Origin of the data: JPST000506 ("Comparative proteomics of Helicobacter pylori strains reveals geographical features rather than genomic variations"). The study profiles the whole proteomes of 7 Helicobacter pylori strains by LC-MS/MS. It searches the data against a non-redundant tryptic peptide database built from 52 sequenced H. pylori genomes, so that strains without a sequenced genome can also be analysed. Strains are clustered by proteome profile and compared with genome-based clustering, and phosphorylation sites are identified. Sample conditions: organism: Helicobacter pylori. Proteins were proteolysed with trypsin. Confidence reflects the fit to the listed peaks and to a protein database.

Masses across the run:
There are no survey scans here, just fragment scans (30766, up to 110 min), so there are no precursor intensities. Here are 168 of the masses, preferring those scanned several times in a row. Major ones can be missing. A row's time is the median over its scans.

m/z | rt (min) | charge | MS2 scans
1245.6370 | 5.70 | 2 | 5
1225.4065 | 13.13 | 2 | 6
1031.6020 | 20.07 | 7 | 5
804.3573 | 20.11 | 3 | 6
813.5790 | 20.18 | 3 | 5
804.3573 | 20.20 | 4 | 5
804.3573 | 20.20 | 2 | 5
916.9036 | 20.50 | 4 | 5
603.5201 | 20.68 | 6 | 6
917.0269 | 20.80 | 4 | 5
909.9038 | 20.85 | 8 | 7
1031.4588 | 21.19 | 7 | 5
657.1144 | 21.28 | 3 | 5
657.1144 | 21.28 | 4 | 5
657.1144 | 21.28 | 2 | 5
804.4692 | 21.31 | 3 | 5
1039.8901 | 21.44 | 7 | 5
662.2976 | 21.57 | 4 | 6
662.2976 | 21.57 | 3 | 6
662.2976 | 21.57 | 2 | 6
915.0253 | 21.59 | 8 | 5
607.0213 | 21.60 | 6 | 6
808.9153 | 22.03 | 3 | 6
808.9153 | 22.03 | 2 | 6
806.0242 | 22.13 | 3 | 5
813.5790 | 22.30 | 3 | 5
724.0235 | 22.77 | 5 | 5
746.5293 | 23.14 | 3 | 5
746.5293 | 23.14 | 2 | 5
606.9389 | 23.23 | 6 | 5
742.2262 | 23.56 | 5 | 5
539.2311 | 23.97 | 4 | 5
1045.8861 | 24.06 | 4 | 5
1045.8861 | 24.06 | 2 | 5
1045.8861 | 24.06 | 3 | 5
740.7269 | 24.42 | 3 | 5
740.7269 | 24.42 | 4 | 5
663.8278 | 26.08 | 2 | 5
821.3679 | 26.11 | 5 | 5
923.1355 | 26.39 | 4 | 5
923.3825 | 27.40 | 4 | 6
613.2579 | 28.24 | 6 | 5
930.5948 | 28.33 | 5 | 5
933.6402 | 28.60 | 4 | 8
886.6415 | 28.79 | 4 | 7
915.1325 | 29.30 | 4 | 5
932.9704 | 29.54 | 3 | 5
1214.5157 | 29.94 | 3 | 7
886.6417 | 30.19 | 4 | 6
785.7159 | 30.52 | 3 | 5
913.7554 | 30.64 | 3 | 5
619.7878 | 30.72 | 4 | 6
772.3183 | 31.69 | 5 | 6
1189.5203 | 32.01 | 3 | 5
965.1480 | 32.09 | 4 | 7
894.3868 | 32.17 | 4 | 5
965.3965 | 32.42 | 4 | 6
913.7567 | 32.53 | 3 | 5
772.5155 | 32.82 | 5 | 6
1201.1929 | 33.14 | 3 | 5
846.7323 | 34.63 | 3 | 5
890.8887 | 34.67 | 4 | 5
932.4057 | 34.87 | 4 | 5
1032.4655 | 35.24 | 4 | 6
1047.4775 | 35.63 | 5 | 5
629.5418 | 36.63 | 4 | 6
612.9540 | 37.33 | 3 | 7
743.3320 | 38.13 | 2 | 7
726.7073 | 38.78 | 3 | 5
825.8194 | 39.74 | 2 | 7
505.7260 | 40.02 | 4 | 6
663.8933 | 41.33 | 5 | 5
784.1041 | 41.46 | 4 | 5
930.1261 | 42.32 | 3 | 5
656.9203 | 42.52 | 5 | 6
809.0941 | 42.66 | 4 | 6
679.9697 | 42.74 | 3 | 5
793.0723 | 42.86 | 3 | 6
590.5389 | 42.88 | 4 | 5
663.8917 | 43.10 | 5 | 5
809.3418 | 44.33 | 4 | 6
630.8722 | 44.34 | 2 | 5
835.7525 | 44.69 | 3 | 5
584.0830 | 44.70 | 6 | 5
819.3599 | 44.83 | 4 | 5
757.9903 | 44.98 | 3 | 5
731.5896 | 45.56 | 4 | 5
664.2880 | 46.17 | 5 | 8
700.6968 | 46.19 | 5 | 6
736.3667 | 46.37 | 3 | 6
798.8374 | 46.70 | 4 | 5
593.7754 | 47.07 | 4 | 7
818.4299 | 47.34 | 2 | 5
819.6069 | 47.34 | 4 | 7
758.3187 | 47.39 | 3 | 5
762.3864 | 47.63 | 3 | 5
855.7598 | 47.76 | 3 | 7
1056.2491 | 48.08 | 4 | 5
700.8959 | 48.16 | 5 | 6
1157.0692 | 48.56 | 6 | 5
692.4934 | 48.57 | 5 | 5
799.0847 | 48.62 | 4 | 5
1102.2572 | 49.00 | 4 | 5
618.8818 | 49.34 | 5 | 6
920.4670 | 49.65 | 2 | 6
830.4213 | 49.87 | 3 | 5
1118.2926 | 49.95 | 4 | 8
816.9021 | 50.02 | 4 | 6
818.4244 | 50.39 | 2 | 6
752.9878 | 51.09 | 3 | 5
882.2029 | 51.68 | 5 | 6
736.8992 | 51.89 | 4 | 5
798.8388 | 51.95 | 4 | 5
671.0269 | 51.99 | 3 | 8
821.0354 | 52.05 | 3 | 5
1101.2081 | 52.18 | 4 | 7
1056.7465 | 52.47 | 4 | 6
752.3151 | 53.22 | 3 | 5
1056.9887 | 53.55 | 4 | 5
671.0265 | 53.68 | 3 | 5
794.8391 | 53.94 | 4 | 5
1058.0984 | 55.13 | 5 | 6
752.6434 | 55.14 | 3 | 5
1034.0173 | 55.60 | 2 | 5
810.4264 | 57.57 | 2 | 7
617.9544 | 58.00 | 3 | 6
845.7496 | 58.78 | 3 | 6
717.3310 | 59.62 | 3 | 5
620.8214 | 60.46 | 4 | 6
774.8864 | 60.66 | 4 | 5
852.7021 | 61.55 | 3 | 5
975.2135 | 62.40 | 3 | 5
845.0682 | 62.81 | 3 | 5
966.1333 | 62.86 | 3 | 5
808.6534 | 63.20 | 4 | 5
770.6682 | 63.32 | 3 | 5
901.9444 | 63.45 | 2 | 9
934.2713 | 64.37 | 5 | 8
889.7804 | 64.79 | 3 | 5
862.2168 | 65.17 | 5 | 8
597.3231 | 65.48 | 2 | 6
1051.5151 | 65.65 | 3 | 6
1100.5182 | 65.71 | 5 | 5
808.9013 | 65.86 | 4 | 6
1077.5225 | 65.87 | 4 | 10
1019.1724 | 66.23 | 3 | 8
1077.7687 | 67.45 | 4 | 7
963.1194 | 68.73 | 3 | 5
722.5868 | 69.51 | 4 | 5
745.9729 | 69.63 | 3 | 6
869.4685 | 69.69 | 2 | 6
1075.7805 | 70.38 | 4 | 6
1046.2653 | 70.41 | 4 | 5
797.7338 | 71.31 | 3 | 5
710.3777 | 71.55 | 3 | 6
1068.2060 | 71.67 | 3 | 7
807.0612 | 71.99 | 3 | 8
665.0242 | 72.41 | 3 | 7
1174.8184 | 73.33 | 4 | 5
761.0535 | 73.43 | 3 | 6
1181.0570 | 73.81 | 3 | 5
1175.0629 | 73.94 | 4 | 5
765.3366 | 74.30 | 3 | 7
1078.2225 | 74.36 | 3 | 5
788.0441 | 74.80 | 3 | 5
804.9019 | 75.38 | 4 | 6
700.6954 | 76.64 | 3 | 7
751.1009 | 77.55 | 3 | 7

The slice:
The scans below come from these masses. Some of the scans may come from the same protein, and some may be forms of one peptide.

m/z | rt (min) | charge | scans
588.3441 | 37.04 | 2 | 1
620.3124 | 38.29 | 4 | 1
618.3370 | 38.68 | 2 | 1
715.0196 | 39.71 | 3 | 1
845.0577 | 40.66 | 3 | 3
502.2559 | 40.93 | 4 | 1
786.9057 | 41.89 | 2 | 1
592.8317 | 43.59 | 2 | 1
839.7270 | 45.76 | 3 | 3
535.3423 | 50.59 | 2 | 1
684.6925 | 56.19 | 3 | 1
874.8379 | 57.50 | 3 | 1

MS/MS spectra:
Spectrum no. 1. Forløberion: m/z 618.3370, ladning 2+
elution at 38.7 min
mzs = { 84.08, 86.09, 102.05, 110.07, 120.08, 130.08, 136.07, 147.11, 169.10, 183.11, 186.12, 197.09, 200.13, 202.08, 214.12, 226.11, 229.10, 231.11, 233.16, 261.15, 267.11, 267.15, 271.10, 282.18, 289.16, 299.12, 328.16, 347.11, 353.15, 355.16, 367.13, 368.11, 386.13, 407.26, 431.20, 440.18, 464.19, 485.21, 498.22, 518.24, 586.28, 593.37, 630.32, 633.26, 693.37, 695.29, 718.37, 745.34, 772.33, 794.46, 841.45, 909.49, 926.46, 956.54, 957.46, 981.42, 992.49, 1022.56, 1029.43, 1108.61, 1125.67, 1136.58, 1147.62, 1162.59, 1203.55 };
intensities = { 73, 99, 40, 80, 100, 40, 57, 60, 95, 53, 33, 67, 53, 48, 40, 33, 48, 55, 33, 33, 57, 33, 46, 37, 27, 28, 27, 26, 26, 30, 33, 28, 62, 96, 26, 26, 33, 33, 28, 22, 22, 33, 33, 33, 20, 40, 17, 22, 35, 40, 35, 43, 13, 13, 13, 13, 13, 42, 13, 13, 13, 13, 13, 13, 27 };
Best candidate: VNLDSNSVFLK
Conf.: confident
Protein: Hop family outer membrane protein HopG (hopG, A0A7K1NYY5)
Fragment assignments: 147.11 = y1; 407.26 = y3; 593.37 = y5; 794.46 = y7; 909.49 = y8; 1022.56 = y9; 1136.58 = y10; 214.12 = b2; 197.09 = b2-17; 186.12 = a2; 84.08 = Imm-K-17; 86.09 = Imm-L/I; 120.08 = Imm-F

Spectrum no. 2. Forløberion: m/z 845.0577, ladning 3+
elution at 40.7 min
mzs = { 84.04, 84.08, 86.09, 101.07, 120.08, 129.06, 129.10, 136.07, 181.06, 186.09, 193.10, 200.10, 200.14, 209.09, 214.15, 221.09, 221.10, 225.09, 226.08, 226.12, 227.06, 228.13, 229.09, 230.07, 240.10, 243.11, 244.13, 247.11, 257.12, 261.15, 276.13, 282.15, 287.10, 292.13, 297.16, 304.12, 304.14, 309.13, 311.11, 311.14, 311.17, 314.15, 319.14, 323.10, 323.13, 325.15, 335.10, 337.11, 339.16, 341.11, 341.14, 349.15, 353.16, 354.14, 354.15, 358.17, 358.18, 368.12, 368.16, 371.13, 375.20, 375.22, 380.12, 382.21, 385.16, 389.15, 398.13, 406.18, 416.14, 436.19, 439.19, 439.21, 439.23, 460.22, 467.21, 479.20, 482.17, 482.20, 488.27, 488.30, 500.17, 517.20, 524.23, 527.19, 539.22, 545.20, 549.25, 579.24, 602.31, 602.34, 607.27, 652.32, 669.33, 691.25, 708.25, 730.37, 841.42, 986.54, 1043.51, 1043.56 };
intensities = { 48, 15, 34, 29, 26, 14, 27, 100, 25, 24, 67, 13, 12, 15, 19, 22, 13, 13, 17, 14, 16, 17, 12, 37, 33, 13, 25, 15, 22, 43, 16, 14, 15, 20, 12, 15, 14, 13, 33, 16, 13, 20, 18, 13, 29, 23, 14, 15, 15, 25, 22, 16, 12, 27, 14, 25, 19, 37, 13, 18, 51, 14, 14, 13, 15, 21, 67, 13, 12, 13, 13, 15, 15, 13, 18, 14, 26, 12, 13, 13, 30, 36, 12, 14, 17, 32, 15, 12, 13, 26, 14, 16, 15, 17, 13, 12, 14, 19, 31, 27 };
Best candidate: EDNGFYM[+15.9949]GVGYQIGGAQQNINNK
Conf.: probable
Protein: Hop family outer membrane protein HopG (hopG, A0A7K1NYY5)
Fragment assignments: 261.15 = y2; 375.20 = y3; 488.27 = y4; 602.31 = y5; 730.37 = y6; 986.54 = y9; 1043.51 = y10; 416.14 = b4; 129.10 = y1-18; 244.13 = y2-17; 358.18 = y3-17; 841.42 = y7-17; 227.06 = b2-18; 341.11 = b3-18; 398.13 = b4-18; 545.20 = b5-18; 708.25 = b6-18; 186.09 = int(GGA); 228.13 = int(IGG); 257.12 = int(GAQ); 287.10 = int(DNG); 304.12 = int(M[+15.9949]GV); 314.15 = int(GGAQ); 319.14 = int(NGF); 349.15 = int(GYQ); 368.12 = int(YM[+15.9949]G); 368.16 = int(GFY); 482.20 = int(NGFY); 84.04 = Imm-E-18; 84.08 = Imm-K-17; 86.09 = Imm-L/I; 101.07 = Imm-Q; 120.08 = Imm-F; 136.07 = Imm-Y

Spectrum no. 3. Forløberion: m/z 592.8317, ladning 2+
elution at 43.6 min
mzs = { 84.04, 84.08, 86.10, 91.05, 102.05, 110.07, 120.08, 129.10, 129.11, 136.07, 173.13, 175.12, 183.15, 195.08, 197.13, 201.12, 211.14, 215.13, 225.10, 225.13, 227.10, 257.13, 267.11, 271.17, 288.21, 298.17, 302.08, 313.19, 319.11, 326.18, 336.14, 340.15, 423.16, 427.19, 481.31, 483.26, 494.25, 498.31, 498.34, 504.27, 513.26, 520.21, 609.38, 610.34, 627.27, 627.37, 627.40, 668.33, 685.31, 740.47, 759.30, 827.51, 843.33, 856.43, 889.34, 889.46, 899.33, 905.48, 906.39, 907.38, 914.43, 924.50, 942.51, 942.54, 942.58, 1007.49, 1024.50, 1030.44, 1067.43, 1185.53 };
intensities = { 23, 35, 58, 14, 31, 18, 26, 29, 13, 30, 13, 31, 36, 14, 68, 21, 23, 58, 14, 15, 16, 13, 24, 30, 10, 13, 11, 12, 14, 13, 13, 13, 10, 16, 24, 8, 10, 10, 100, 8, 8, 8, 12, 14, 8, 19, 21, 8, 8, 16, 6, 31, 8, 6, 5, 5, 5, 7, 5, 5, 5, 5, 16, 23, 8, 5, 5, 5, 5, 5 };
Best candidate: EIDSLEPLIR
Conf.: confident
Protein: C4-type zinc ribbon domain-containing protein (HGK51_04675, A0ABD7CCL2)
Fragment assignments: 175.12 = y1; 288.21 = y2; 498.34 = y4; 627.40 = y5; 740.47 = y6; 827.51 = y7; 942.54 = y8; 271.17 = y2-17; 481.31 = y4-17; 609.38 = y5-18; 610.34 = y5-17; 924.50 = y8-18; 225.13 = b2-18; 340.15 = b3-18; 427.19 = b4-18; 102.05 = a1; 215.13 = a2; 183.15 = int(PL-28); 201.12 = int(SL); 211.14 = int(PL); 227.10 = int(EP); 84.04 = Imm-E-18; 86.10 = Imm-L/I

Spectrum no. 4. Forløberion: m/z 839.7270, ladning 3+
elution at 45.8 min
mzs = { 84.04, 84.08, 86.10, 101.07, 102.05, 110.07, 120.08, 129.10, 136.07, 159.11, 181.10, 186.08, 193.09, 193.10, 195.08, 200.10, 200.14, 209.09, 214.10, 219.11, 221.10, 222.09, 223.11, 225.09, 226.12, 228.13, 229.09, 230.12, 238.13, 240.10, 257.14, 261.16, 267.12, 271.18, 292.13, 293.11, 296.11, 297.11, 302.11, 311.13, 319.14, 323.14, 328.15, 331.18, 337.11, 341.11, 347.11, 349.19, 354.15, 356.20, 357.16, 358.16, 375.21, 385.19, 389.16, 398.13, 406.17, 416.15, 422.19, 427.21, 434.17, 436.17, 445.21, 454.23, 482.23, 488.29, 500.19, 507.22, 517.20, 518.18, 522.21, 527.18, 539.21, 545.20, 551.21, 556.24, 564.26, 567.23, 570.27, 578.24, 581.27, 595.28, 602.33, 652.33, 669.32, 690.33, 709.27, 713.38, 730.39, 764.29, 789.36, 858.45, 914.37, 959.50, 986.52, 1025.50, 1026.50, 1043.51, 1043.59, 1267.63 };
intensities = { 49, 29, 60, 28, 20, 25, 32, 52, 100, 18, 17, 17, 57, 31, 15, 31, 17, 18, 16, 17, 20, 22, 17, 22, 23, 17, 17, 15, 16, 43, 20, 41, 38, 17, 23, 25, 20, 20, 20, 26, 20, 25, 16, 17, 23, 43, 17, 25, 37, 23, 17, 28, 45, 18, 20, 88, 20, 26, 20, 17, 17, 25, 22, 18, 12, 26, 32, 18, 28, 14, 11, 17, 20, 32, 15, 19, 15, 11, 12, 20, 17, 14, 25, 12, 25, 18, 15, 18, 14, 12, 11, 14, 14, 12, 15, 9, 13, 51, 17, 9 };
Against scan 2, this peptide measures about 15.99 Da lighter. The peaks in common include scan 2's b4, y2, y3, y9 and y10.
Best candidate: EDNGFYMGVGYQIGGAQQNINNK
Conf.: probable
Protein: Hop family outer membrane protein HopG (hopG, A0A7K1NYY5)
Fragment assignments: 261.16 = y2; 375.21 = y3; 488.29 = y4; 602.33 = y5; 730.39 = y6; 858.45 = y7; 986.52 = y9; 1043.51 = y10; 416.15 = b4; 914.37 = b8; 129.10 = y1-18; 358.16 = y3-17; 713.38 = y6-17; 1026.50 = y10-17; 1267.63 = y12-17; 341.11 = b3-18; 398.13 = b4-18; 545.20 = b5-18; 709.27 = b6-17; 102.05 = a1; 356.20 = int(QNI); 385.19 = int(GAQQ); 434.17 = int(DNGF); 84.04 = Imm-E-18; 84.08 = Imm-K-17; 86.10 = Imm-L/I; 101.07 = Imm-Q; 120.08 = Imm-F; 136.07 = Imm-Y

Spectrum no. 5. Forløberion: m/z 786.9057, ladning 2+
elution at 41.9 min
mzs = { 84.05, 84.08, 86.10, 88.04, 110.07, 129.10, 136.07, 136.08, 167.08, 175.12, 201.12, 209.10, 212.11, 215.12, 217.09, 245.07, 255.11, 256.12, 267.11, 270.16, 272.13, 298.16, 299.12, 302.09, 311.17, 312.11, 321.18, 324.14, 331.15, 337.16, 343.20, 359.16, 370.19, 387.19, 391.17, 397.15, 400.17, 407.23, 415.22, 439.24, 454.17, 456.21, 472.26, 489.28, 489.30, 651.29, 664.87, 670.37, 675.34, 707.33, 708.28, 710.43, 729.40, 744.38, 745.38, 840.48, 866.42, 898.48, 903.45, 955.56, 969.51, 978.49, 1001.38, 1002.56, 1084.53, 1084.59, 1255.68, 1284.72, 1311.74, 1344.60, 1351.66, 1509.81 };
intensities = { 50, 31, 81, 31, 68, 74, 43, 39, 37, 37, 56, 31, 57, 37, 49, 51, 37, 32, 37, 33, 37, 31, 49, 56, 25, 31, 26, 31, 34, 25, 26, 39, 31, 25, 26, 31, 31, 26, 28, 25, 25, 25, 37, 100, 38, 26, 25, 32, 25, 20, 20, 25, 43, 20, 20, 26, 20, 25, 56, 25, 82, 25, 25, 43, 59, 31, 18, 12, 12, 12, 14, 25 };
Best candidate: DEGLRVDIADLSNR
Conf.: confident
Protein: Nuclease (AM496_06085, A0ABD4B532)
Fragment assignments: 175.12 = y1; 489.28 = y4; 675.34 = y6; 903.45 = y8; 1002.56 = y9; 664.87 = y12^2; 729.40 = y13^2; 245.07 = b2; 302.09 = b3; 670.37 = b6; 898.48 = b8; 969.51 = b9; 1084.53 = b10; 272.13 = y2-17; 359.16 = y3-17; 472.26 = y4-17; 1311.74 = y12-17; 88.04 = a1; 217.09 = a2; 387.19 = int(ADLS); 84.05 = Imm-E-18; 86.10 = Imm-L/I

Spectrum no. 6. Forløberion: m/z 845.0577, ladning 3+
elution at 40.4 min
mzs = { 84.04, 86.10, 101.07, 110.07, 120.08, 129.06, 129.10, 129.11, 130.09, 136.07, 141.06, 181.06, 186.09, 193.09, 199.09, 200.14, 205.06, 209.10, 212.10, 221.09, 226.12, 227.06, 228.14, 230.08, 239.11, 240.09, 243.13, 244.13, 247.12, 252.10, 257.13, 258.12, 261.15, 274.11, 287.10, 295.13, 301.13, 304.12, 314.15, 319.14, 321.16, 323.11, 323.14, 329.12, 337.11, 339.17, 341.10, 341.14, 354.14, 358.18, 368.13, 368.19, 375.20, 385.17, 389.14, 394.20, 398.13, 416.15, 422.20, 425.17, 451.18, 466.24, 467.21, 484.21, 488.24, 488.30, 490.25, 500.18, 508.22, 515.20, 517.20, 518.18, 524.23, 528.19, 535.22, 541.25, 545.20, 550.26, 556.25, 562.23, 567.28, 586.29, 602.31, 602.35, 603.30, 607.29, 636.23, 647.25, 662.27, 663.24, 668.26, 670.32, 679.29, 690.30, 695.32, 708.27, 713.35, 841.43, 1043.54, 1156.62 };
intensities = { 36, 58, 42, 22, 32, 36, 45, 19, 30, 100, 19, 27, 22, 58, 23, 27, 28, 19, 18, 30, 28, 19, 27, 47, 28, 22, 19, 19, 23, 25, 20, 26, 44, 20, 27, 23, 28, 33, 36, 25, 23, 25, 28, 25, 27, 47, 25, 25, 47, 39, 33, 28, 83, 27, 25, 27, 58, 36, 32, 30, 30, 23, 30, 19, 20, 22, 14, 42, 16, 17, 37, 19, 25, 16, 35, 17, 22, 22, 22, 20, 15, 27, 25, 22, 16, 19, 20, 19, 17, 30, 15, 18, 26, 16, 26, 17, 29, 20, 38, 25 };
Same precursor as scan 2 and at about the same time. Shared peaks include that scan's b4, y2, y3 and y5.
Best candidate: EDNGFYM[+15.9949]GVGYQIGGAQQNINNK
Conf.: probable
Protein: Hop family outer membrane protein HopG (hopG, A0A7K1NYY5)
Fragment assignments: 261.15 = y2; 375.20 = y3; 488.30 = y4; 602.31 = y5; 1043.54 = y10; 1156.62 = y11; 416.15 = b4; 129.11 = y1-18; 130.09 = y1-17; 244.13 = y2-17; 358.18 = y3-17; 713.35 = y6-17; 841.43 = y7-17; 227.06 = b2-18; 341.10 = b3-18; 398.13 = b4-18; 545.20 = b5-18; 708.27 = b6-18; 186.09 = int(GGA); 228.14 = int(IGG); 257.13 = int(GAQ); 287.10 = int(DNG); 314.15 = int(GGAQ); 368.13 = int(YM[+15.9949]G); 467.21 = int(YM[+15.9949]GV); 515.20 = int(GFYM[+15.9949]); 84.04 = Imm-E-18; 86.10 = Imm-L/I; 120.08 = Imm-F

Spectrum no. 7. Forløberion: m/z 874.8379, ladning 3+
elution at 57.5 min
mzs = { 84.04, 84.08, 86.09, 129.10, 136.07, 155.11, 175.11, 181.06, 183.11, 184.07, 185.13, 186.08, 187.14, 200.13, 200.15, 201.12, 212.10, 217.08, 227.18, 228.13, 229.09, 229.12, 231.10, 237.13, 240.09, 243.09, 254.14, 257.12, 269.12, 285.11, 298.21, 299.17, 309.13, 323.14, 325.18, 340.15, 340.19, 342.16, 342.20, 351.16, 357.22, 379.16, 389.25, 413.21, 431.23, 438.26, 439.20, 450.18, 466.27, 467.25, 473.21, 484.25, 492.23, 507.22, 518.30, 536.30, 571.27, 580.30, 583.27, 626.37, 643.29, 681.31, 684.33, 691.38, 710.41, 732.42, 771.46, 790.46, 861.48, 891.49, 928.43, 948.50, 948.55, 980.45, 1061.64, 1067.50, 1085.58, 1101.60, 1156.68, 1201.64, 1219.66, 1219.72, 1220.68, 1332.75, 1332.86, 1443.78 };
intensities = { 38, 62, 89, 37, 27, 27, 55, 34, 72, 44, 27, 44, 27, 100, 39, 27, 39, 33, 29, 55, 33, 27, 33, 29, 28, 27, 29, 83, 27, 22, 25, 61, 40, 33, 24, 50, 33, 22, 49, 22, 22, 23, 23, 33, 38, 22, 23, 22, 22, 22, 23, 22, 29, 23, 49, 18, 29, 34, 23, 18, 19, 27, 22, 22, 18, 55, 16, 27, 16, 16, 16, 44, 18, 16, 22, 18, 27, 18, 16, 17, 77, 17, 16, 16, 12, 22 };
Best candidate: NIANAILIKPNQIGTISETLETIR
Conf.: confident
Protein: a variant or close relative of Enolase (eno, P48285)
Fragment assignments: 175.11 = y1; 389.25 = y3; 518.30 = y4; 732.42 = y6; 861.48 = y7; 431.23 = y7^2; 948.50 = y8; 1219.66 = y11; 1332.75 = y12; 228.13 = b2; 299.17 = b3; 413.21 = b4; 484.25 = b5; 710.41 = b7; 1201.64 = y11-18; 891.49 = y16-18^2; 1061.64 = y19-17^2; 580.30 = b6-17; 1443.78 = b14-17; 200.13 = a2; 257.12 = int(ANA); 298.21 = int(AIL); 84.04 = Imm-E-18; 84.08 = Imm-K-17; 1220.68 = y11 M+1

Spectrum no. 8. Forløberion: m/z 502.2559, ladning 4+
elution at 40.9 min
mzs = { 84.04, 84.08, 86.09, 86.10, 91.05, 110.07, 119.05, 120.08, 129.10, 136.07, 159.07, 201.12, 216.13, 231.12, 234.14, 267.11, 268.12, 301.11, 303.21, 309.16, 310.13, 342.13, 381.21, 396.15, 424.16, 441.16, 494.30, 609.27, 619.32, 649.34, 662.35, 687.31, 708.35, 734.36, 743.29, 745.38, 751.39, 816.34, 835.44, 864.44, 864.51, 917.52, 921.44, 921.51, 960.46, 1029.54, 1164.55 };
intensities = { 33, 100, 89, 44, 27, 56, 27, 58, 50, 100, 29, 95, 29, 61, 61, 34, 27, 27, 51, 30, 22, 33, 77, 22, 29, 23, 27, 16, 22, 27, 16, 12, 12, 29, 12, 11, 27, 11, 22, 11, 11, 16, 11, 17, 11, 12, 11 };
Best candidate: KHEELNLGQDYNAIFSK
Conf.: probable
Protein: Restriction endonuclease (RGC53_05350, A0AAW8XEG7)
Fragment assignments: 234.14 = y2; 381.21 = y3; 494.30 = y4; 751.39 = b6; 864.44 = b7; 921.51 = b8; 1164.55 = b10; 216.13 = y2-18; 662.35 = y6-17; 619.32 = b5-18; 734.36 = b6-17; 921.44 = b16-18^2; 301.11 = int(GQD); 84.04 = Imm-E-18; 84.08 = Imm-K-17; 86.09 = Imm-L/I; 110.07 = Imm-H

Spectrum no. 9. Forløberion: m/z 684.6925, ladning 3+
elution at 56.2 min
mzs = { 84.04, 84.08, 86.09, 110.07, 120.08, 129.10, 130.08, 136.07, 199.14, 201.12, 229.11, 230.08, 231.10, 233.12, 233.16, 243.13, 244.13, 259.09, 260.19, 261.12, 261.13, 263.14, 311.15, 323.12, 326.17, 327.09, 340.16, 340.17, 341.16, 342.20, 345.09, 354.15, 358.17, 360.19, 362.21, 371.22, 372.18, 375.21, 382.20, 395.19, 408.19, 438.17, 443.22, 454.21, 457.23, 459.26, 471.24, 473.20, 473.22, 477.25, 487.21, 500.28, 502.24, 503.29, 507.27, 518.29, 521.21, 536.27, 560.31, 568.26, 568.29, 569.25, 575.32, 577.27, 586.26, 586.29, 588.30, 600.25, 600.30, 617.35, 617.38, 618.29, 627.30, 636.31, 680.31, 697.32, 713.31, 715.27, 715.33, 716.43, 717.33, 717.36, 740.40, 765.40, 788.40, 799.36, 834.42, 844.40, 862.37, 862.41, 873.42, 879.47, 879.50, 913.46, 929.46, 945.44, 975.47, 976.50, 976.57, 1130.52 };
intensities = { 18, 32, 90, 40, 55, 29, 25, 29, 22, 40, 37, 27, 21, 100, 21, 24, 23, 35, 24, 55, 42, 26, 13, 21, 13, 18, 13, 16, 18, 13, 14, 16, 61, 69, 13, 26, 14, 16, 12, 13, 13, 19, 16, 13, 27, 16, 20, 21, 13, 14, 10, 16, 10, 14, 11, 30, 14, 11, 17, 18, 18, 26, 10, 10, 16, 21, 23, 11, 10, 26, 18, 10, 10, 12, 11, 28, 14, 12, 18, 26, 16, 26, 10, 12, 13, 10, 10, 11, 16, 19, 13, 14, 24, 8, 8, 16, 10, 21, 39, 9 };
Best candidate: N[+0.9840]NDKIEFLTPYVVEEIK
Conf.: likely
Alternative assignments: NN[+0.9840]DKIEFLTPYVVEEIK [unlikely]
Protein: Thioredoxin reductase (trxB, P56431)
Fragment assignments, assuming the first: 260.19 = y2; 518.29 = y4; 617.35 = y5; 716.43 = y6; 879.47 = y7; 976.57 = y8; 230.08 = b2; 473.20 = b4; 586.29 = b5; 715.33 = b6; 358.17 = b6^2; 862.41 = b7; 975.47 = b8; 129.10 = y1-18; 130.08 = y1-17; 371.22 = y3-18; 500.28 = y4-18; 600.30 = y5-17; 327.09 = b3-18; 568.26 = b5-18; 569.25 = b5-17; 697.32 = b6-18; 844.40 = b7-18; 360.19 = int(PYV); 362.21 = int(FLT); 372.18 = int(EEI); 457.23 = int(VVEE); 459.26 = int(FLTP); 503.29 = int(IEFL); 717.36 = int(PYVVEE); 84.04 = Imm-E-18; 86.09 = Imm-L/I; 120.08 = Imm-F

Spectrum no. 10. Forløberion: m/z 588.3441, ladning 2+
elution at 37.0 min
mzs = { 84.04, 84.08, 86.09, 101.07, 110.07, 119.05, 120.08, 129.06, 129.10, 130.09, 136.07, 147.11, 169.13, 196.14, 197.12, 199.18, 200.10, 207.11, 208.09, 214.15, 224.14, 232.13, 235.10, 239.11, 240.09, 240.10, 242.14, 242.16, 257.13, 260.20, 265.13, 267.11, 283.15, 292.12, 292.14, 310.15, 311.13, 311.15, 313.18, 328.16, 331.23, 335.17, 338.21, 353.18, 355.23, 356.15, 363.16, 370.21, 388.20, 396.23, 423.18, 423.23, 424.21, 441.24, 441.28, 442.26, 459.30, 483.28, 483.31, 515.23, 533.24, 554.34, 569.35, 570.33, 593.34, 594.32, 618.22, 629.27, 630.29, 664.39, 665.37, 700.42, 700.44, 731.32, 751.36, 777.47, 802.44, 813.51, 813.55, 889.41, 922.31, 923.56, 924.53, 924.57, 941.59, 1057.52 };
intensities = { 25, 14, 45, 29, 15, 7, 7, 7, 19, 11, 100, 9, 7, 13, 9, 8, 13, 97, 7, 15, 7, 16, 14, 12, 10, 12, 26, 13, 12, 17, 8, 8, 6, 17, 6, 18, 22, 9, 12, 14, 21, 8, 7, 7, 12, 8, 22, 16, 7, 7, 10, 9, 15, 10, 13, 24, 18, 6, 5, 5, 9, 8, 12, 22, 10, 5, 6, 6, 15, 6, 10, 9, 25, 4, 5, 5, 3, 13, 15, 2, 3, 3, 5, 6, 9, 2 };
Best candidate: AYQIIQQALK
Conf.: confident
Protein: Outer membrane protein (C2842_01640, A0AAC8MZW6)
Fragment assignments: 147.11 = y1; 260.20 = y2; 331.23 = y3; 700.44 = y6; 813.51 = y7; 941.59 = y8; 363.16 = b3; 129.10 = y1-18; 130.09 = y1-17; 441.28 = y4-18; 442.26 = y4-17; 570.33 = y5-17; 207.11 = a2; 335.17 = a3; 313.18 = int(QAL); 328.16 = int(QQA); 355.23 = int(QII); 370.21 = int(IQQ); 441.24 = int(IQQA); 483.28 = int(QIIQ); 84.04 = Imm-Q-17; 84.08 = Imm-K-17; 86.09 = Imm-L/I; 101.07 = Imm-Q

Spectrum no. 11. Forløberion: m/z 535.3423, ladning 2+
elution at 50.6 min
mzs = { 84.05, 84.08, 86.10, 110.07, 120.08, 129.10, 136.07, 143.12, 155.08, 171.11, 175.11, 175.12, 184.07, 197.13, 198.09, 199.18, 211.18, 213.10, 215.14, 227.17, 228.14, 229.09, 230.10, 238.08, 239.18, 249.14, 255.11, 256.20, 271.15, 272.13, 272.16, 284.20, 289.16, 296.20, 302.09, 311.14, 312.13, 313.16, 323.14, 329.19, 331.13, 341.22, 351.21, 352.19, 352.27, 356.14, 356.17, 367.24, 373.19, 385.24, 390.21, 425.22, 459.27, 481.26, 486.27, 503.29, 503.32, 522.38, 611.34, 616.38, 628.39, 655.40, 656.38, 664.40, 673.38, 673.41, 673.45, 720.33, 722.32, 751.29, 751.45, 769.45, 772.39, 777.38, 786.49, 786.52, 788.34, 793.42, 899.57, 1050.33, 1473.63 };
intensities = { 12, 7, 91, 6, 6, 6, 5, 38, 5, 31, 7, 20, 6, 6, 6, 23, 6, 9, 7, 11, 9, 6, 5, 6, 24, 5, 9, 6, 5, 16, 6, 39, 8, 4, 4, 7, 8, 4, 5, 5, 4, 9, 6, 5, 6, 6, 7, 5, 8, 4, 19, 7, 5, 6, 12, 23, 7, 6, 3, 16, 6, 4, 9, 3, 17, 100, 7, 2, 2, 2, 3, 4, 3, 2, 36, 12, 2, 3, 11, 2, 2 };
Best candidate: GLLIGILTNR
Conf.: confident
Protein: Inosine-5'-monophosphate dehydrogenase (guaB, P56088)
Fragment assignments: 175.12 = y1; 289.16 = y2; 390.21 = y3; 503.29 = y4; 616.38 = y5; 673.41 = y6; 786.49 = y7; 899.57 = y8; 171.11 = b2; 284.20 = b3; 271.15 = y2-18; 272.13 = y2-17; 373.19 = y3-17; 486.27 = y4-17; 655.40 = y6-18; 656.38 = y6-17; 769.45 = y7-17; 385.24 = y7-17^2; 143.12 = a2; 256.20 = a3; 197.13 = int(LT-18); 199.18 = int(LL-28); 215.14 = int(LT); 227.17 = int(LL); 329.19 = int(LTN); 86.10 = Imm-L/I

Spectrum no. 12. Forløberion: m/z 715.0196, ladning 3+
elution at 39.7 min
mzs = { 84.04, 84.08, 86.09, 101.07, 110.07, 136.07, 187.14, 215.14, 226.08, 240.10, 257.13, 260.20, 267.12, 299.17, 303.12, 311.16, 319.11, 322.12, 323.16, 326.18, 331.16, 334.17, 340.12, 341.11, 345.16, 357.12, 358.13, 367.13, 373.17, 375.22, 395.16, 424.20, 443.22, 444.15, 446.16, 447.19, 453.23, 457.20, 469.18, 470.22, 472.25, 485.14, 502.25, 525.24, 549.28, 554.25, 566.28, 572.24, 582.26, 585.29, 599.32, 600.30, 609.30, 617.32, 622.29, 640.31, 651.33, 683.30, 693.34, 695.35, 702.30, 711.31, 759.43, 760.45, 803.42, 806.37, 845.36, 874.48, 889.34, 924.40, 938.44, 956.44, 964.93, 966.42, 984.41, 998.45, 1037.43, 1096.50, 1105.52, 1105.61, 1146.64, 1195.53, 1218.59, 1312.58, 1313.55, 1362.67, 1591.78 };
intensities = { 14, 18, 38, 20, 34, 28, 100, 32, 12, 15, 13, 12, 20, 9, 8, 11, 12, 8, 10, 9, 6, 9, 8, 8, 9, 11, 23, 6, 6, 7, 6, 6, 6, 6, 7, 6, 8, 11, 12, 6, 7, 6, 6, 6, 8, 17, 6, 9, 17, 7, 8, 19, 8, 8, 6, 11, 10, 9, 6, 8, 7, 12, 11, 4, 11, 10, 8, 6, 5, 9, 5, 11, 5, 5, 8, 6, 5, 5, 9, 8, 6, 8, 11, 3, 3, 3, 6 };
Best candidate: TLELDESHLC[+57.0215]AASVQNDIK
Conf.: probable
Protein: Urease accessory protein UreF (ureF, A0A6F8EFB2)
Fragment assignments: 260.20 = y2; 375.22 = y3; 617.32 = y5; 803.42 = y7; 874.48 = y8; 1105.52 = y10; 1218.59 = y11; 964.93 = y17^2; 215.14 = b2; 472.25 = y4-17; 599.32 = y5-18; 600.30 = y5-17; 956.44 = y17-17^2; 683.30 = b6-18; 187.14 = a2; 345.16 = int(LC[+57.0215]A); 358.13 = int(QND); 457.20 = int(VQND); 84.04 = Imm-E-18; 84.08 = Imm-K-17; 86.09 = Imm-L/I; 101.07 = Imm-Q; 110.07 = Imm-H

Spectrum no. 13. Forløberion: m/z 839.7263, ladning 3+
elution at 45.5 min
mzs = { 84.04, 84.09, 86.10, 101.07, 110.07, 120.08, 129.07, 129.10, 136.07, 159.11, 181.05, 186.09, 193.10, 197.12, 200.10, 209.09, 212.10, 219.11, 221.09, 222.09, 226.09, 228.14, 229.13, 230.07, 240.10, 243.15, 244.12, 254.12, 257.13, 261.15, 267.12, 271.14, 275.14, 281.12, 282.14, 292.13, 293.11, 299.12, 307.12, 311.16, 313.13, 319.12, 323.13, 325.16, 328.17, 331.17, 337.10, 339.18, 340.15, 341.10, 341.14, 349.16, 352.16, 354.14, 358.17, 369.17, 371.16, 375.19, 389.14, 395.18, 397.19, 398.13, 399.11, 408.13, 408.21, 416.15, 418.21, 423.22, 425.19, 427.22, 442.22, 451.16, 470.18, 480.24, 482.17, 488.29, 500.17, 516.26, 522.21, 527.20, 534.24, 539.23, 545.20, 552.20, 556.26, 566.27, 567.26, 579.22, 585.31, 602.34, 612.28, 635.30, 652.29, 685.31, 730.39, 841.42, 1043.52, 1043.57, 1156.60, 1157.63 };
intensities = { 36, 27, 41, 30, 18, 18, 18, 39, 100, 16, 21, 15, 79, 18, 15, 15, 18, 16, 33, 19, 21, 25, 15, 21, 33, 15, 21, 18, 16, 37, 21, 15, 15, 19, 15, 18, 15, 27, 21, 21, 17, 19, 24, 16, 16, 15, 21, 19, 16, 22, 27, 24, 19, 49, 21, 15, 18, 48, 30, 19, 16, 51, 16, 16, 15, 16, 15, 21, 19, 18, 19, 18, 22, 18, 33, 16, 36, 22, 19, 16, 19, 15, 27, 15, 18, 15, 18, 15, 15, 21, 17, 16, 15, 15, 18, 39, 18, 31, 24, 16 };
Same precursor as scan 4 and at about the same time. Shared peaks include that scan's b4, y2, y4, y5, y6 and y10.
Best candidate: EDNGFYMGVGYQIGGAQQNINNK
Conf.: probable
Protein: Hop family outer membrane protein HopG (hopG, A0A7K1NYY5)
Fragment assignments: 261.15 = y2; 375.19 = y3; 488.29 = y4; 602.34 = y5; 730.39 = y6; 1043.52 = y10; 1156.60 = y11; 416.15 = b4; 129.10 = y1-18; 243.15 = y2-18; 244.12 = y2-17; 358.17 = y3-17; 585.31 = y5-17; 841.42 = y7-17; 341.10 = b3-18; 398.13 = b4-18; 399.11 = b4-17; 545.20 = b5-18; 186.09 = int(GGA); 228.14 = int(IGG); 257.13 = int(GAQ); 349.16 = int(GYQ); 84.04 = Imm-E-18; 86.10 = Imm-L/I; 101.07 = Imm-Q; 120.08 = Imm-F; 136.07 = Imm-Y; 1157.63 = y11 M+1

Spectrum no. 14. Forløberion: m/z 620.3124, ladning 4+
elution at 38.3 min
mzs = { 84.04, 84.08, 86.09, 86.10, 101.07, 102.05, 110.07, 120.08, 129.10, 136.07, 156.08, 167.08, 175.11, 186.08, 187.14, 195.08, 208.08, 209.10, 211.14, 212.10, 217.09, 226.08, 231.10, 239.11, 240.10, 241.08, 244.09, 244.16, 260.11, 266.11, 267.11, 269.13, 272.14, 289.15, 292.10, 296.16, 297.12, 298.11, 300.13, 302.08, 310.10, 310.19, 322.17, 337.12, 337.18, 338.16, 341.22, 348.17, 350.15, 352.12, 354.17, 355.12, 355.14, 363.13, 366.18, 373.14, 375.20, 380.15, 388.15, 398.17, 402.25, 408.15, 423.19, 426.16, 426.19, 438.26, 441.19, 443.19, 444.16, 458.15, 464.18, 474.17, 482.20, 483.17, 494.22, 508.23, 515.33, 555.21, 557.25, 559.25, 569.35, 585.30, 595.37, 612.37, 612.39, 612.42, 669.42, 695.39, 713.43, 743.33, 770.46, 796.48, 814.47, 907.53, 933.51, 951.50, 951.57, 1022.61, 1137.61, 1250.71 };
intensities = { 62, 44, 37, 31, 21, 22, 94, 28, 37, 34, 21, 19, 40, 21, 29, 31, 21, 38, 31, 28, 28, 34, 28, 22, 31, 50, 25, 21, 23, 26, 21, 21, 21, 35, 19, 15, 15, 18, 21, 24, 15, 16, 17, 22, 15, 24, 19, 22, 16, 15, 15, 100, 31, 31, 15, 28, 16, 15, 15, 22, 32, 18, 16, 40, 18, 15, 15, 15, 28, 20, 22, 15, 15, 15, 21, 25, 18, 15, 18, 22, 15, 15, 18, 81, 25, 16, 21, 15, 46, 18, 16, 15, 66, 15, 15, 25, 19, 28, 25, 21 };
Best candidate: EENAIQQENATIDAHTTPLINR
Conf.: confident
Protein: Lipoprotein (CV728_03670, A0A1A9H494)
Fragment assignments: 175.11 = y1; 289.15 = y2; 402.25 = y3; 515.33 = y4; 612.39 = y5; 713.43 = y6; 814.47 = y7; 951.50 = y8; 1022.61 = y9; 1137.61 = y10; 1250.71 = y11; 373.14 = b3; 444.16 = b4; 557.25 = b5; 272.14 = y2-17; 595.37 = y5-17; 695.39 = y6-18; 796.48 = y7-18; 933.51 = y8-18; 241.08 = b2-18; 355.12 = b3-18; 426.16 = b4-18; 102.05 = a1; 231.10 = a2; 341.22 = int(LIN); 443.19 = int(QENA); 101.07 = Imm-Q; 110.07 = Imm-H

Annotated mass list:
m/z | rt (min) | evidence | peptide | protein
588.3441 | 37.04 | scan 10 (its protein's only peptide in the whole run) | AYQIIQQALK | Outer membrane protein (A0AAC8MZW6) (rests on one peptide)
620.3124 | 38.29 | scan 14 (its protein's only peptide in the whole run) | EENAIQQENATIDAHTTPLINR | Lipoprotein (A0A1A9H494) (rests on one peptide)
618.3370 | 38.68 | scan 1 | VNLDSNSVFLK | hopG
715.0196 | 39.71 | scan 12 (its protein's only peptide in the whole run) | TLELDESHLC[+57.0215]AASVQNDIK | ureF (rests on one peptide)
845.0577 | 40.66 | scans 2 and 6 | EDNGFYM[+15.9949]GVGYQIGGAQQNINNK | hopG
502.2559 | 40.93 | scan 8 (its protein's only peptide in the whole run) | KHEELNLGQDYNAIFSK | Restriction endonuclease (A0AAW8XEG7) (rests on one peptide)
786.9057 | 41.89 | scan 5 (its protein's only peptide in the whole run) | DEGLRVDIADLSNR | Nuclease (A0ABD4B532) (rests on one peptide)
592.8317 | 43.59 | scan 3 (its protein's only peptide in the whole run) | EIDSLEPLIR | C4-type zinc ribbon domain-containing protein (A0ABD7CCL2) (rests on one peptide)
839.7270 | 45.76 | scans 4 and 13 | EDNGFYMGVGYQIGGAQQNINNK | hopG
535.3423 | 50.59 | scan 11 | GLLIGILTNR | guaB
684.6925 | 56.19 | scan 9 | N[+0.9840]NDKIEFLTPYVVEEIK (site uncertain) | trxB
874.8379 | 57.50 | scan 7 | NIANAILIKPNQIGTISETLETIR | a variant or close relative of eno

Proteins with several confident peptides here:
- Scans 1, 2, 4, 6 and 13: 2 peptides of Hop family outer membrane protein HopG (hopG, A0A7K1NYY5). These scans cover residues 45-67 and 209-219 of its 472 residues.